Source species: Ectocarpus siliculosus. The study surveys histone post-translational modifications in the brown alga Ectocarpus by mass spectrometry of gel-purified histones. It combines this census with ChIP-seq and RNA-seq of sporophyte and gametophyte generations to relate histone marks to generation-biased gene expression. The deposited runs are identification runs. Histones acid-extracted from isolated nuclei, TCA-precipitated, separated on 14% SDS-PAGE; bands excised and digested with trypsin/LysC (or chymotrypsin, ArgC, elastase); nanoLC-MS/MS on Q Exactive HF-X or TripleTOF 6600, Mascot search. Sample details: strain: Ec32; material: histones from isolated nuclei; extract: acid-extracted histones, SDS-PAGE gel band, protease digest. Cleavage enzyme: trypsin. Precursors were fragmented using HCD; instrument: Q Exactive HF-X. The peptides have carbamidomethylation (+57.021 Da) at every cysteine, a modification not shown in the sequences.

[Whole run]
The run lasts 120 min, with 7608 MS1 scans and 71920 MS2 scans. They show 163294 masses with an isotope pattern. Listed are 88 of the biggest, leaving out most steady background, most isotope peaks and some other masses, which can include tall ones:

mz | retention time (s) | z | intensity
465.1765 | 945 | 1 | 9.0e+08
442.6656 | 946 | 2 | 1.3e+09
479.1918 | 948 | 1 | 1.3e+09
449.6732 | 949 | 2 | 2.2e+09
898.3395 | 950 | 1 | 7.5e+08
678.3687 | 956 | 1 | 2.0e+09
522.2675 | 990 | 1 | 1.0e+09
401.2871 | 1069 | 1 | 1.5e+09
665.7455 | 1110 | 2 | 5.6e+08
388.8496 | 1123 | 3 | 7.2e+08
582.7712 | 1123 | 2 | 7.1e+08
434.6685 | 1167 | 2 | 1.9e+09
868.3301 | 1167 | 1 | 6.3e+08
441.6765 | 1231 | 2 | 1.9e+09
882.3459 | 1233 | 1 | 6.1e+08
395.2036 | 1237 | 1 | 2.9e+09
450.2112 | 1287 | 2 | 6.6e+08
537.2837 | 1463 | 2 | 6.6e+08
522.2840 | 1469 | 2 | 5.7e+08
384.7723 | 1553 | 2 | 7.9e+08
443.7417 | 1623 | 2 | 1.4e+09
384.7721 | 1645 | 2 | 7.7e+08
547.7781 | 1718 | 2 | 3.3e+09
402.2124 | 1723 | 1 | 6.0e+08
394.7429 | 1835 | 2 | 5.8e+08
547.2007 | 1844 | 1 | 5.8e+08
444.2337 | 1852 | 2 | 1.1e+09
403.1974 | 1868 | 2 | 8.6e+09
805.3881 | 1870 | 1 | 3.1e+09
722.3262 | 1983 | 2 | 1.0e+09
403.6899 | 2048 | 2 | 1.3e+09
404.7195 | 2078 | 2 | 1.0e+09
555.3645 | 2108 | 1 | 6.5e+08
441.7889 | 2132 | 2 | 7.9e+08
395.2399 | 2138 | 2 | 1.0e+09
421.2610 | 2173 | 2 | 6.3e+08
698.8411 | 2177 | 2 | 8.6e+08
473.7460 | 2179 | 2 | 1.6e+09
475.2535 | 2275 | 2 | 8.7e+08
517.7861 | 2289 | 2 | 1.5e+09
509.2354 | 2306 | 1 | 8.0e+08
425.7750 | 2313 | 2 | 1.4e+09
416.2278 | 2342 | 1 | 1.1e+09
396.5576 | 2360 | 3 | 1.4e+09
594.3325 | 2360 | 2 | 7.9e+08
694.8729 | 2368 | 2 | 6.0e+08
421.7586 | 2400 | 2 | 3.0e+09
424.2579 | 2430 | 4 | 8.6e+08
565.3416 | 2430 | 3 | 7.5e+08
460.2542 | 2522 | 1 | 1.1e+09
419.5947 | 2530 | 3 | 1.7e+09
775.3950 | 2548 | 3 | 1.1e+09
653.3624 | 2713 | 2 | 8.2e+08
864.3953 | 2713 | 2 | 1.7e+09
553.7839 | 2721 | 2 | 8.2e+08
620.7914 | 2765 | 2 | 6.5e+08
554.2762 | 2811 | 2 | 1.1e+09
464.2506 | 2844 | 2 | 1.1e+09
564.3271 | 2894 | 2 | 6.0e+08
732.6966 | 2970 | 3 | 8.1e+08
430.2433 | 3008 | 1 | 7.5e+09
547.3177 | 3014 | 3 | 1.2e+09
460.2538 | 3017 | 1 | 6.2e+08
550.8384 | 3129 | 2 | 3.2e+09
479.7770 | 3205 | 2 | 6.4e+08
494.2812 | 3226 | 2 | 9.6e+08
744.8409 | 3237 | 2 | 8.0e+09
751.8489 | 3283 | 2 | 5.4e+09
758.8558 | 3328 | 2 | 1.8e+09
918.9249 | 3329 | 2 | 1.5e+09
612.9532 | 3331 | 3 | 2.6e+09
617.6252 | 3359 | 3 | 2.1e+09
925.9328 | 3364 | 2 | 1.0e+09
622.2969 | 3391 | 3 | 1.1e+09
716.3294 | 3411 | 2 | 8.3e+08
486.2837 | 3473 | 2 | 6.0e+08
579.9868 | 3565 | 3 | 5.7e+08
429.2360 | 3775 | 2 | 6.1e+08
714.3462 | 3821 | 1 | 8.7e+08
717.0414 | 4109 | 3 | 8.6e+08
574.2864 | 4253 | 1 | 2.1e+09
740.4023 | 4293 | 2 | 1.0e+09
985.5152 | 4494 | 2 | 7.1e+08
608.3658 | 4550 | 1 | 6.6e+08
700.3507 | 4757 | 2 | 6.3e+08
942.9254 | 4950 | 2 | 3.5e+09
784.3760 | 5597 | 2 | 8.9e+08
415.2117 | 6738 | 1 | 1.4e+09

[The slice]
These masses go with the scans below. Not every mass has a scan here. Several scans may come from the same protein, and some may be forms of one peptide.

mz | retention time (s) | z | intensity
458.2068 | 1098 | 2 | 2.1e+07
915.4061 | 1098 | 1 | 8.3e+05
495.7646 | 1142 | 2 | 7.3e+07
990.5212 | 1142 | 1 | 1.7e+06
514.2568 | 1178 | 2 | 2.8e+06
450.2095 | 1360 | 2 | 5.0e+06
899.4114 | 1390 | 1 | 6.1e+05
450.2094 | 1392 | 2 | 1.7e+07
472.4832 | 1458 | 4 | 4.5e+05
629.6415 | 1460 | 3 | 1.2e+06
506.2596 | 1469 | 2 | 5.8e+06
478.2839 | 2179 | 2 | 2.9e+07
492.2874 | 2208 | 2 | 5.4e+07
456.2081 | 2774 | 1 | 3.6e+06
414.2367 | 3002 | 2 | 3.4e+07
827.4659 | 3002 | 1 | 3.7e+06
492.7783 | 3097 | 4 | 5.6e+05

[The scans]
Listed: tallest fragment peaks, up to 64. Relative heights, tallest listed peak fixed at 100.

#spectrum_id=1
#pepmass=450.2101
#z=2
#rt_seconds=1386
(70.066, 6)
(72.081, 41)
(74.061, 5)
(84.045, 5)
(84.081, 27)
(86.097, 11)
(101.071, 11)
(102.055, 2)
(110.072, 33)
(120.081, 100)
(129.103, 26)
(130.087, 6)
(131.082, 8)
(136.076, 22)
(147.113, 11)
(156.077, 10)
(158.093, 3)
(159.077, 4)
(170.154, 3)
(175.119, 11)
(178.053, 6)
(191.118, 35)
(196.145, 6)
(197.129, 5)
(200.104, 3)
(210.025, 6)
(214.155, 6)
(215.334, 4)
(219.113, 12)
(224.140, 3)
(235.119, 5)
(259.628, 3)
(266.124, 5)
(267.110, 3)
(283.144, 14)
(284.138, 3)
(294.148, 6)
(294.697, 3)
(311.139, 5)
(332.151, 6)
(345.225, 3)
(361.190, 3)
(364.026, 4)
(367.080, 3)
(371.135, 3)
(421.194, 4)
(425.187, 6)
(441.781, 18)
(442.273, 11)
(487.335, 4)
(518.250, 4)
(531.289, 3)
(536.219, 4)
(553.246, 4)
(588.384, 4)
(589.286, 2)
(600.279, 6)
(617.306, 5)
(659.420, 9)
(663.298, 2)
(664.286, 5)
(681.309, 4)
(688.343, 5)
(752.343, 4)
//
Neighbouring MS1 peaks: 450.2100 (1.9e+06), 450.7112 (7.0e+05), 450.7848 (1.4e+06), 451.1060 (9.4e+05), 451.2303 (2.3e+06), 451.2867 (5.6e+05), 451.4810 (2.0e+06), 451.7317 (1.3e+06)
Proposed peptides:
1. FAQQMM(+15.99)K [strong, 95%]
Ion assignments:
mz,ion
84.045,Imm-Q-NH3
84.081,Imm-K-NH3
101.071,Imm-Q
120.081,Imm-F
129.103,y1-H2O
130.087,y1-NH3
147.113,y1
191.118,a2
219.113,b2
294.148,y2
361.190,y3-CH4SO
425.187,y3
536.219,y4-NH3
553.246,y4
617.306,y5-CH4SO
664.286,y5-NH3
681.309,y5
688.343,y6-CH4SO
752.343,y6

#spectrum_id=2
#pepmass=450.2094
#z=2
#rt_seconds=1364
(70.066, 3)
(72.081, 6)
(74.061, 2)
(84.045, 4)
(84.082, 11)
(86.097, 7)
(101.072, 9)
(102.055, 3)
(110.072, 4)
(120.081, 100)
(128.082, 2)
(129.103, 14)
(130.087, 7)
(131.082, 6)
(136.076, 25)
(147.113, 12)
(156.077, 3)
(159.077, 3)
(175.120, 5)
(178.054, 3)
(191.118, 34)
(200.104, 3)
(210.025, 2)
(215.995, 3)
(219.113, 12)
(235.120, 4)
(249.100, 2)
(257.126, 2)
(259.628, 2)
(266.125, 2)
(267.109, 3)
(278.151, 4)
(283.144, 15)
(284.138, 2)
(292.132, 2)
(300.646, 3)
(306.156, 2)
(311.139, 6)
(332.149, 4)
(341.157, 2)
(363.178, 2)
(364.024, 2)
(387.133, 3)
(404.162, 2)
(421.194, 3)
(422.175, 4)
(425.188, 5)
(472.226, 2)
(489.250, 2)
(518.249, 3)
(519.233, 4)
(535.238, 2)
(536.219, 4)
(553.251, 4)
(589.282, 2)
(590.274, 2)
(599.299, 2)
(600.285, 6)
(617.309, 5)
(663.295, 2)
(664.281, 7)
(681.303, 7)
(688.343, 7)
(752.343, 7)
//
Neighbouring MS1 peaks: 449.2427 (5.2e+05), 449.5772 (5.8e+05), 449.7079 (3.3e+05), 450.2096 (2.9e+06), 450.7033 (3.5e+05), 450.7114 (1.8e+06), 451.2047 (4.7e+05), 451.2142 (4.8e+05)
Same precursor as scan 1 and at about the same time. A modification may sit on another residue here, which would move the fragments between the two sites. Shared peaks include scan 1's b2, y1, y3, y4, y5 and y6.
Proposed peptides:
1. FAQQM(+15.99)MK [strong, 85%]
2. FAQQMM(+15.99)K [very weak, 10%]
Ion assignments, taking the likeliest candidate:
mz,ion
84.045,Imm-Q-NH3
84.082,Imm-K-NH3
101.072,Imm-Q
120.081,Imm-F
129.103,y1-H2O
130.087,y1-NH3
147.113,y1
191.118,a2
200.104,internal-AQ
219.113,b2
257.126,internal-QQ
278.151,y2
341.157,y5++
404.162,internal-QQM(+15.99)
425.188,y3
489.250,y4-CH4SO
535.238,y4-H2O
536.219,y4-NH3
553.251,y4
617.309,y5-CH4SO
664.281,y5-NH3
681.303,y5
688.343,y6-CH4SO
752.343,y6

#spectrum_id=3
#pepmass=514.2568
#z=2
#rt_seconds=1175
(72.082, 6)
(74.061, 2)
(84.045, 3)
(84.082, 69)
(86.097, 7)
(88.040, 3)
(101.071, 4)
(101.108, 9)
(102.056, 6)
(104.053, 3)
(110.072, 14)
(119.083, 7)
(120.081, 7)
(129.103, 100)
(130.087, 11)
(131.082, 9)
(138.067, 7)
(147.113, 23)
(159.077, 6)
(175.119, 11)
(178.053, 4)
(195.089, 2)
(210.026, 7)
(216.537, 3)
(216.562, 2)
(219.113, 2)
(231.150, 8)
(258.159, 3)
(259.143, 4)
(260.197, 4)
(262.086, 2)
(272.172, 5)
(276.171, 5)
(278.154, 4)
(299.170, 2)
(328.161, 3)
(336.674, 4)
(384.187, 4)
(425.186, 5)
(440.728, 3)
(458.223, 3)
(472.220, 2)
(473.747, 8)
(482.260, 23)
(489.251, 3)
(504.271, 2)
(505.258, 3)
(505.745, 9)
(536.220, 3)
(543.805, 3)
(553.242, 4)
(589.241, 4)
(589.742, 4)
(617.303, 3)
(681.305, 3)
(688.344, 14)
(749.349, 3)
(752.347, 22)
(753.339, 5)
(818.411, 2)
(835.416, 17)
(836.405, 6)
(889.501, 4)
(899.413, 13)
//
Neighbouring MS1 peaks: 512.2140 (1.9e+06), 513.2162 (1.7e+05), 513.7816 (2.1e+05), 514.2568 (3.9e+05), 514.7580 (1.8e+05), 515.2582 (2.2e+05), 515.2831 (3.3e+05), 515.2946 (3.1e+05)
Compared with scan 1, this peptide measures about 128.09 Da heavier. Shared peaks include that scan's y1, y3, y4, y5 and y6.
Proposed peptides:
1. KFAQQM(+15.99)MK [very strong, 98%]
Ion assignments:
mz,ion
84.045,Imm-Q-NH3
84.082,Imm-K-NH3
101.071,Imm-Q
101.108,a1
104.053,Imm-M
120.081,Imm-F
129.103,y1-H2O
130.087,y1-NH3
147.113,y1
258.159,b2-H2O
259.143,b2-NH3
276.171,b2
278.154,y2
328.161,internal-AQQ
425.186,y3
482.260,prec-CH4SO++
489.251,y4-CH4SO
505.258,prec-H2O++
505.745,prec-NH3++
536.220,y4-NH3
553.242,y4
617.303,y5-CH4SO
681.305,y5
688.344,y6-CH4SO
752.347,y6
835.416,y7-CH4SO
899.413,y7

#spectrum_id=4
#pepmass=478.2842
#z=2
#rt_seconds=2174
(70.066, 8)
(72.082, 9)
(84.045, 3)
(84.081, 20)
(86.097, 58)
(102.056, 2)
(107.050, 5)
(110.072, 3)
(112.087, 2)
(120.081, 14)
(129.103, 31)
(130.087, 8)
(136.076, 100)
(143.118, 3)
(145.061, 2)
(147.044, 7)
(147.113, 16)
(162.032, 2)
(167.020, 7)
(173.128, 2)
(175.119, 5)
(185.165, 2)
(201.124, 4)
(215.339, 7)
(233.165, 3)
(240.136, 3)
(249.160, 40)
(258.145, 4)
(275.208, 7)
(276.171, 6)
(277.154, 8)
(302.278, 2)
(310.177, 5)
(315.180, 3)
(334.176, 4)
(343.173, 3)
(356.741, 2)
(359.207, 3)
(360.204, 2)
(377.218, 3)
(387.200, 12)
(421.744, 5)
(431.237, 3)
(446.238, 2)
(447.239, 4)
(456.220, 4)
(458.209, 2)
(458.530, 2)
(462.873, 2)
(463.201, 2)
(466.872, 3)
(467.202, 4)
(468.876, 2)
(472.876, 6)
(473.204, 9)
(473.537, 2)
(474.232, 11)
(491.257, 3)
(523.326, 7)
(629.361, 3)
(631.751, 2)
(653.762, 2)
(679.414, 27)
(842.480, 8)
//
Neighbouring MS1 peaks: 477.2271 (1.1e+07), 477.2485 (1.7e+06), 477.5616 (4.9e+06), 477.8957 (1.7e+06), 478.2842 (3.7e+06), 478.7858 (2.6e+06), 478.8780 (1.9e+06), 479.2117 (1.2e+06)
Proposed peptides:
1. LYGVTFKK [very strong, 99%]
Ion assignments:
mz,ion
72.082,Imm-V
84.081,Imm-K-NH3
86.097,Imm-L/I
120.081,Imm-F
129.103,y1-H2O
130.087,y1-NH3
136.076,Imm-Y
147.113,y1
173.128,internal-VT-CO
201.124,internal-VT
240.136,internal-GVT-H2O
249.160,a2
258.145,internal-GVT
275.208,y2
276.171,internal-FK
277.154,b2
334.176,b3
359.207,internal-TFK-H2O
377.218,internal-TFK
421.744,y7++
523.326,y4
679.414,y6
842.480,y7

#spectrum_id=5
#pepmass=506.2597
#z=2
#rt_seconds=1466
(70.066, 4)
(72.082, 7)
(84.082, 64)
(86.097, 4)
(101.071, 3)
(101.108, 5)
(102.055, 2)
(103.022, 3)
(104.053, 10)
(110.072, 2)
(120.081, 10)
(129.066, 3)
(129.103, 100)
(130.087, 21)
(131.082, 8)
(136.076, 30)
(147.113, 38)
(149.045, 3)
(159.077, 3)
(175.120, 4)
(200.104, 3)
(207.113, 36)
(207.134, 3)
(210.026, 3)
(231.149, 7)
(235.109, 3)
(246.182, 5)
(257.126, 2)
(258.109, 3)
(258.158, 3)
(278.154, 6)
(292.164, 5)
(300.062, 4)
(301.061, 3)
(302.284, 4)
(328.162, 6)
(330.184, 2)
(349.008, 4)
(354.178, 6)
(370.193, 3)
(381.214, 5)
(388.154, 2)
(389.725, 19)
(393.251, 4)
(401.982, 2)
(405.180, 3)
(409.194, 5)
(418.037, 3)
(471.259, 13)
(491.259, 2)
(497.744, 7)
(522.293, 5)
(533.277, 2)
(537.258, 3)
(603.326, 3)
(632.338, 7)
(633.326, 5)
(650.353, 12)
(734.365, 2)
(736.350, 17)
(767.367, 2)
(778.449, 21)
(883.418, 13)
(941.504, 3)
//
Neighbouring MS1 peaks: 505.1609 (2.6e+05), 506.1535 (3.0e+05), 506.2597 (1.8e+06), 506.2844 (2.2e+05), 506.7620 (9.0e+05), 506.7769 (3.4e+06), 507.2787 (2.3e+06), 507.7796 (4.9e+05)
Against scan 3, the neutral mass is about 15.99 Da lighter. Shared peaks include that scan's y1 and y2. Shifted by that mass: scan 3's y3 to 409.194, y4 to 537.258, y6 to 736.350, y7 to 883.418.
Proposed peptides:
1. KFAQQMMK [very strong, 99%]
Ion assignments:
mz,ion
84.082,Imm-K-NH3
101.071,Imm-Q
101.108,a1
104.053,Imm-M
120.081,Imm-F
129.103,y1-H2O
130.087,y1-NH3
147.113,y1
258.158,b2-H2O
278.154,y2
328.162,internal-AQQ
330.184,b3-NH3
409.194,y3
497.744,prec-NH3++
537.258,y4
603.326,b5
734.365,b6
736.350,y6
883.418,y7
Probable co-eluting peptide: AYKQEFVK/2 at m/z 506.78, with b2 235.109, y2 246.182, y3 393.251, b4 491.259, y4 522.293, y5 650.353, y6 778.449, y7 941.504

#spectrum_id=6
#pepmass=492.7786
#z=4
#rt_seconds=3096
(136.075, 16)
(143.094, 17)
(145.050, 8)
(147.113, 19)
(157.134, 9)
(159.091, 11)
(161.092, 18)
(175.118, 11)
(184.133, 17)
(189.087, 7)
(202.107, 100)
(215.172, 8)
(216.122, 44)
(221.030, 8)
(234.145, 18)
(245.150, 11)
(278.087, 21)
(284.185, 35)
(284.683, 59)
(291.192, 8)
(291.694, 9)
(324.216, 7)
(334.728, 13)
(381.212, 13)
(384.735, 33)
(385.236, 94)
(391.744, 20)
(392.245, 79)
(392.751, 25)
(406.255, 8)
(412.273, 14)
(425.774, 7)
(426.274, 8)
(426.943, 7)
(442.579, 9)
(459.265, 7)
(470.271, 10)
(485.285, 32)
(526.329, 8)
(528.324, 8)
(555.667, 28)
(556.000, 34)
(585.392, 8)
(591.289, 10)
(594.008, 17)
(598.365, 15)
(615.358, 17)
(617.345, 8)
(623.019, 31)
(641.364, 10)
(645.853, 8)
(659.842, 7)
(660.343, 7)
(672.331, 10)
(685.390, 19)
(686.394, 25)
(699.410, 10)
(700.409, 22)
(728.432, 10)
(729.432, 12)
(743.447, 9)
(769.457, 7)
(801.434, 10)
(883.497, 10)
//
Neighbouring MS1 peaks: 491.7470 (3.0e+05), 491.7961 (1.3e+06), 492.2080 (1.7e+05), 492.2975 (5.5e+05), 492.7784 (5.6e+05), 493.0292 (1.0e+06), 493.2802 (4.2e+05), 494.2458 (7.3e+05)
Proposed peptides:
1. TSDVRVDAKLNKFLFSK [very strong, 99%]
Ion assignments:
mz,ion
147.113,y1
161.092,a2
189.087,b2
234.145,y2
381.212,y3
385.236,y6++
470.271,internal-DVRV
555.667,y14+++
556.000,y14+++ iso1
594.008,y15+++
598.365,y10++
623.019,y16+++
641.364,y5
769.457,y6
883.497,y7

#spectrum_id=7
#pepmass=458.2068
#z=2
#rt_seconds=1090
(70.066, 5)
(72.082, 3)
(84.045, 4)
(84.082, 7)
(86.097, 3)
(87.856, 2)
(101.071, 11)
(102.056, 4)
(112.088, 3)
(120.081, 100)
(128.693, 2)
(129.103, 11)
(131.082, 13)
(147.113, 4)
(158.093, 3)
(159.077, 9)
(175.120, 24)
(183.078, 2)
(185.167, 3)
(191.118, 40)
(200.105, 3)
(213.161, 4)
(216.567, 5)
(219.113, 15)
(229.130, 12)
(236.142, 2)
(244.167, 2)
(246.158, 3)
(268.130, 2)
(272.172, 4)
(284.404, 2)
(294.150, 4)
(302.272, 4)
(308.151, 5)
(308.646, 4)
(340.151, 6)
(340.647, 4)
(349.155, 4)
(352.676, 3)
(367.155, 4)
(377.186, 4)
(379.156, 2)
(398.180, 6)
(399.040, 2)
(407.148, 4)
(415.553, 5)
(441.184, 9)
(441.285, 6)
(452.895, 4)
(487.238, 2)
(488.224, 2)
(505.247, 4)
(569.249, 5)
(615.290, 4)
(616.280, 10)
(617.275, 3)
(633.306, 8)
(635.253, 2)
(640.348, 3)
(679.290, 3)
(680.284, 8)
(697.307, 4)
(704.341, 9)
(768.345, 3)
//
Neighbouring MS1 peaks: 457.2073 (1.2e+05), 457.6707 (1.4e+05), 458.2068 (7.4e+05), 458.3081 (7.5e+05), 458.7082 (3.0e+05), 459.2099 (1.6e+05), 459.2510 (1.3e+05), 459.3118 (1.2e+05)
Compared with scan 1, the neutral mass is about 15.99 Da heavier. The peaks in common include scan 1's b2, y1 and y2. Shifted by that mass: that scan's y3 to 441.184, y4 to 569.249, y5 to 697.307, y6 to 768.345.
Proposed peptides:
1. FAQQM(+15.99)M(+15.99)K [very strong, 99%]
Ion assignments:
mz,ion
84.045,Imm-Q-NH3
84.082,Imm-K-NH3
101.071,Imm-Q
120.081,Imm-F
129.103,y1-H2O
147.113,y1
191.118,a2
200.105,internal-AQ
219.113,b2
294.150,y2
340.647,y5-NH3++
349.155,y5++
377.186,y3-CH4SO
441.184,y3
505.247,y4-CH4SO
569.249,y4
633.306,y5-CH4SO
680.284,y5-NH3
697.307,y5
704.341,y6-CH4SO
768.345,y6

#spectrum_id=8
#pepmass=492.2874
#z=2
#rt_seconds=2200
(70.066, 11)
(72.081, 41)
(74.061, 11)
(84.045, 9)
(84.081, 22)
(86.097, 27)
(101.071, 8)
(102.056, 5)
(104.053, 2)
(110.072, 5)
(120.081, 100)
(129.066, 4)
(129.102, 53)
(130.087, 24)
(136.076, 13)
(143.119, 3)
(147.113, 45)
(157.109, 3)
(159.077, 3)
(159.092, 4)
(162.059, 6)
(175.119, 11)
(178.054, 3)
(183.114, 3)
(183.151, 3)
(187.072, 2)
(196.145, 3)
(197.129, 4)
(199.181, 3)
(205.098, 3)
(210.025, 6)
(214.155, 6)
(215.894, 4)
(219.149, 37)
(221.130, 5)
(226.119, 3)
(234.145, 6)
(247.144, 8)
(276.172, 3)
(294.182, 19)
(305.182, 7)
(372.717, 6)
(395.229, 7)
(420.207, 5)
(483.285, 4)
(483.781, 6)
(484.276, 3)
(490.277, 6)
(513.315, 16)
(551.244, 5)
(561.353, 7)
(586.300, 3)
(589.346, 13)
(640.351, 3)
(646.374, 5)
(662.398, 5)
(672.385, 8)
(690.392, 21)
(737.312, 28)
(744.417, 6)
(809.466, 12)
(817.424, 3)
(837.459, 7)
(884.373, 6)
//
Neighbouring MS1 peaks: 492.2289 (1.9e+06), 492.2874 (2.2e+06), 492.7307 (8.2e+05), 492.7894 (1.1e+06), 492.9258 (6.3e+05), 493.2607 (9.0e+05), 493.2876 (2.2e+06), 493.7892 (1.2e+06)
Proposed peptides:
1. RLYGVTFK [very strong, 99%]
Ion assignments:
mz,ion
72.081,Imm-V
74.061,Imm-T
84.081,Imm-K-NH3
86.097,Imm-L/I
120.081,Imm-F
129.102,y1-H2O
130.087,y1-NH3
136.076,Imm-Y
147.113,y1
276.172,y2-H2O
294.182,y2
395.229,y3
483.285,prec-H2O++
490.277,b4
561.353,a5
589.346,b5
662.398,a6
672.385,b6-H2O
690.392,b6
809.466,a7
837.459,b7

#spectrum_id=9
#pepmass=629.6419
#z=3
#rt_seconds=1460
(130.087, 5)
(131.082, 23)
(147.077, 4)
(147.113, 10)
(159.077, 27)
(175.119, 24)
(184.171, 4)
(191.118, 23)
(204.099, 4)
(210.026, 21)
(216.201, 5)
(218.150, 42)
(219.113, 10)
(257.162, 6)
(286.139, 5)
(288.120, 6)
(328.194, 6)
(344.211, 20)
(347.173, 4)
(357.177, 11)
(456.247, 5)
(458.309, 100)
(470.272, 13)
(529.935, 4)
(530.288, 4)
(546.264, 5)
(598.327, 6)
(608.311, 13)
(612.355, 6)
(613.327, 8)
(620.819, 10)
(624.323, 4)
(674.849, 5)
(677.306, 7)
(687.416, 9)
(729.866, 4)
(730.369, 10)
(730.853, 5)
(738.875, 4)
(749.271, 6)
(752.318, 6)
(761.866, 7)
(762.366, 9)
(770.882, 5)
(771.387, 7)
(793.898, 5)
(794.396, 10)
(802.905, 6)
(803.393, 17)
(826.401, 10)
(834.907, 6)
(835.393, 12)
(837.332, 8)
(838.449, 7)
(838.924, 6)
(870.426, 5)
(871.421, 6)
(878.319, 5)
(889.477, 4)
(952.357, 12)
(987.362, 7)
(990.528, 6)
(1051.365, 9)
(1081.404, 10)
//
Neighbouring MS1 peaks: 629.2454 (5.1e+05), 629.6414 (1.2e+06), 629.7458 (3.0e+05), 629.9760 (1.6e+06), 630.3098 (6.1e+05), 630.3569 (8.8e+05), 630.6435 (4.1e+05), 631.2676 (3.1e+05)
Relative to scan 7, the neutral mass is about 971.50 Da heavier. Shared peaks include scan 7's b2 and y1. Shifted by that mass, divided by the ion's charge: that scan's y5++ to 834.907 (y14++ here).
Proposed peptides:
1. FAQQM(+15.99)M(+15.99)KTSDVRVDAK [very strong, 99%]
Ion assignments:
mz,ion
130.087,y1-NH3
147.113,y1
191.118,a2
218.150,y2
219.113,b2
286.139,internal-VDA
344.211,y6++
347.173,b3
470.272,internal-DVRV
608.311,prec-CH4SO+++
624.323,y11-H2O++
687.416,y6
738.875,y13-CH4SO++
761.866,y13-H2O++
762.366,y13-NH3++
770.882,y13++
771.387,y13++ iso1
802.905,y14-CH4SO++
826.401,y14-NH3++
834.907,y14++
835.393,b14++
870.426,y15++
889.477,y8
990.528,y9

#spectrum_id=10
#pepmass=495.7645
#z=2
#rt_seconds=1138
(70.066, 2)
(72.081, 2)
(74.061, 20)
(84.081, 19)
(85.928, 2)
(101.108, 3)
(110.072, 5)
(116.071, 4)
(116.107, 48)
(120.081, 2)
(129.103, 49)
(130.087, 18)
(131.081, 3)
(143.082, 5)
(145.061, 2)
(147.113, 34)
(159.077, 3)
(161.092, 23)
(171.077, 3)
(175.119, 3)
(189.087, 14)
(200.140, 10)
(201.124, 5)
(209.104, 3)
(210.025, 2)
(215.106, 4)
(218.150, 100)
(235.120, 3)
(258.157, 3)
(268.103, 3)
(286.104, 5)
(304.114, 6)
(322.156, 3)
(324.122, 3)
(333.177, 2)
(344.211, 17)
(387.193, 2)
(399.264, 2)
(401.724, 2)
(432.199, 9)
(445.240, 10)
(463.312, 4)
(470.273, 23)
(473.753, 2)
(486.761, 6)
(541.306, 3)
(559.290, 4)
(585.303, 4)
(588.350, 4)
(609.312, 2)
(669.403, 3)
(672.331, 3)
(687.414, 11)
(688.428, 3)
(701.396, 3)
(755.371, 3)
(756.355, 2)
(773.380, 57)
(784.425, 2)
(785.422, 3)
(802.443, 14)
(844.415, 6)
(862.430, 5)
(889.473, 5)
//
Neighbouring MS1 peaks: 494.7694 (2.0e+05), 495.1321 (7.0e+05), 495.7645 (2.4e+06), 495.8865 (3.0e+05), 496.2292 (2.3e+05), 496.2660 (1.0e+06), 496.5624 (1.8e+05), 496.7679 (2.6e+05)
Compared with scan 9, the neutral mass is about 896.39 Da lighter. Shared peaks include scan 9's y1, y2, y6, y6++ and y8. Moved by the same mass, divided by the ion's charge: scan 9's b14++ to 387.193 (b7++ here).
Proposed peptides:
1. TSDVRVDAK [very strong, 99%]
Ion assignments:
mz,ion
72.081,Imm-V
74.061,a1
84.081,Imm-K-NH3
101.108,Imm-K
129.103,y1-H2O
130.087,y1-NH3
147.113,y1
161.092,a2
171.077,b2-H2O
189.087,b2
200.140,y2-H2O
201.124,y2-NH3
218.150,y2
286.104,b3-H2O
304.114,b3
333.177,y3
344.211,y6++
387.193,b7++
401.724,y7++
445.240,y8++
470.273,internal-DVRV
486.761,prec-H2O++
588.350,y5
669.403,y6-H2O
687.414,y6
755.371,b7-H2O
756.355,b7-NH3
773.380,b7
784.425,y7-H2O
785.422,y7-NH3
802.443,y7
844.415,b8
889.473,y8

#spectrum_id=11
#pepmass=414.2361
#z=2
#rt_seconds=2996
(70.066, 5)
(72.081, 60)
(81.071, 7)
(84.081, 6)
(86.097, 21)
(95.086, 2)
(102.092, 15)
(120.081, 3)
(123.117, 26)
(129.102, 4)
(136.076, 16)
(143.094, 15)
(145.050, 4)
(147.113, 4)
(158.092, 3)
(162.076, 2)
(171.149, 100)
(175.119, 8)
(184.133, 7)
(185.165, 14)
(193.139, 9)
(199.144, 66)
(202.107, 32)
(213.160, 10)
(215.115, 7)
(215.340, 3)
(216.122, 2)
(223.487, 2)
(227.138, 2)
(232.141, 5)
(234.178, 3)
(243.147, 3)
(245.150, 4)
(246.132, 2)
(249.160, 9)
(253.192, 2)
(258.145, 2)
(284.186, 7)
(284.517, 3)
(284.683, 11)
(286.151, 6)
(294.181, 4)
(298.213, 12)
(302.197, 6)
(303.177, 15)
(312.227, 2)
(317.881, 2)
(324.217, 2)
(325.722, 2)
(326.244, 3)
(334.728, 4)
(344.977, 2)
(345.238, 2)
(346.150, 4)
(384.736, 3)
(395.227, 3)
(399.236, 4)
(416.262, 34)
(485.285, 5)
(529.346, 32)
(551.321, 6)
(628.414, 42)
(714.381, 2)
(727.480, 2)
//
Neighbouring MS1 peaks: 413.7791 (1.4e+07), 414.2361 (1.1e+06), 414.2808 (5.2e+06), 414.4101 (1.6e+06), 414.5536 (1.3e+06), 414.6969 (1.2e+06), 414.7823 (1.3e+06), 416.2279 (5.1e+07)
Compared with scan 4, this peptide measures about 128.10 Da lighter. Recurring here: that scan's y1. Shifted by that mass: that scan's y4 to 395.227 (y3 here), y6 to 551.321 (y5 here), y7 to 714.381 (y6 here).
Proposed peptides:
1. LYGVTFK [very strong, 98%]
Ion assignments:
mz,ion
72.081,Imm-V
84.081,Imm-K-NH3
86.097,Imm-L/I
120.081,Imm-F
129.102,y1-H2O
136.076,Imm-Y
147.113,y1
249.160,a2
294.181,y2
395.227,y3
551.321,y5
714.381,y6
Probable co-eluting peptide: VVVLLAGR/2 at m/z 413.78, with y1 175.119, b2 199.144, y2 232.141, b3 298.213, y3 303.177, y4 416.262, y5 529.346, y6 628.414, y7 727.480

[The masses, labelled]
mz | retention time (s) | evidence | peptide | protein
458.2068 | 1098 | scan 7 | FAQQM(+15.99)M(+15.99)K | 60S ribosomal protein L31 (D8LF70)
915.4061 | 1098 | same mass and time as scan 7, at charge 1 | FAQQM(+15.99)M(+15.99)K | 60S ribosomal protein L31 (D8LF70)
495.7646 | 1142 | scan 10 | TSDVRVDAK | 60S ribosomal protein L31 (D8LF70)
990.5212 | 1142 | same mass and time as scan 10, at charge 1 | TSDVRVDAK | 60S ribosomal protein L31 (D8LF70)
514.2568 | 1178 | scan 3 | KFAQQM(+15.99)MK | 60S ribosomal protein L31 (D8LF70)
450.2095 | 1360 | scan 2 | FAQQM(+15.99)MK (site uncertain) | 60S ribosomal protein L31 (D8LF70)
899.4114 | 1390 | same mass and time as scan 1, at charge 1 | FAQQMM(+15.99)K | 60S ribosomal protein L31 (D8LF70)
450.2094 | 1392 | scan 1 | FAQQMM(+15.99)K | 60S ribosomal protein L31 (D8LF70)
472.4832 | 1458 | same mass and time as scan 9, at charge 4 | FAQQM(+15.99)M(+15.99)KTSDVRVDAK | 60S ribosomal protein L31 (D8LF70)
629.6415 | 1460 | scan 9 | FAQQM(+15.99)M(+15.99)KTSDVRVDAK | 60S ribosomal protein L31 (D8LF70)
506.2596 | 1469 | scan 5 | KFAQQMMK | 60S ribosomal protein L31 (D8LF70)
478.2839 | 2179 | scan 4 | LYGVTFKK | 60S ribosomal protein L31 (D8LF70)
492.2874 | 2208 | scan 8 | RLYGVTFK | 60S ribosomal protein L31 (D8LF70)
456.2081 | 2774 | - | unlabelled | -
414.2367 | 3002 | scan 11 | LYGVTFK | 60S ribosomal protein L31 (D8LF70)
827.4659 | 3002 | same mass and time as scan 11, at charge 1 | LYGVTFK | 60S ribosomal protein L31 (D8LF70)
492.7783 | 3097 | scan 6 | TSDVRVDAKLNKFLFSK | 60S ribosomal protein L31 (D8LF70)

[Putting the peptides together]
- Scans 1, 2, 3, 4, 5, 6, 7, 8, 9, 10 and 11: 8 peptides of 60S ribosomal protein L31 (Esi_0141_0063, D8LF70). These scans cover residues 22-30 and 41-65 of its 115 residues.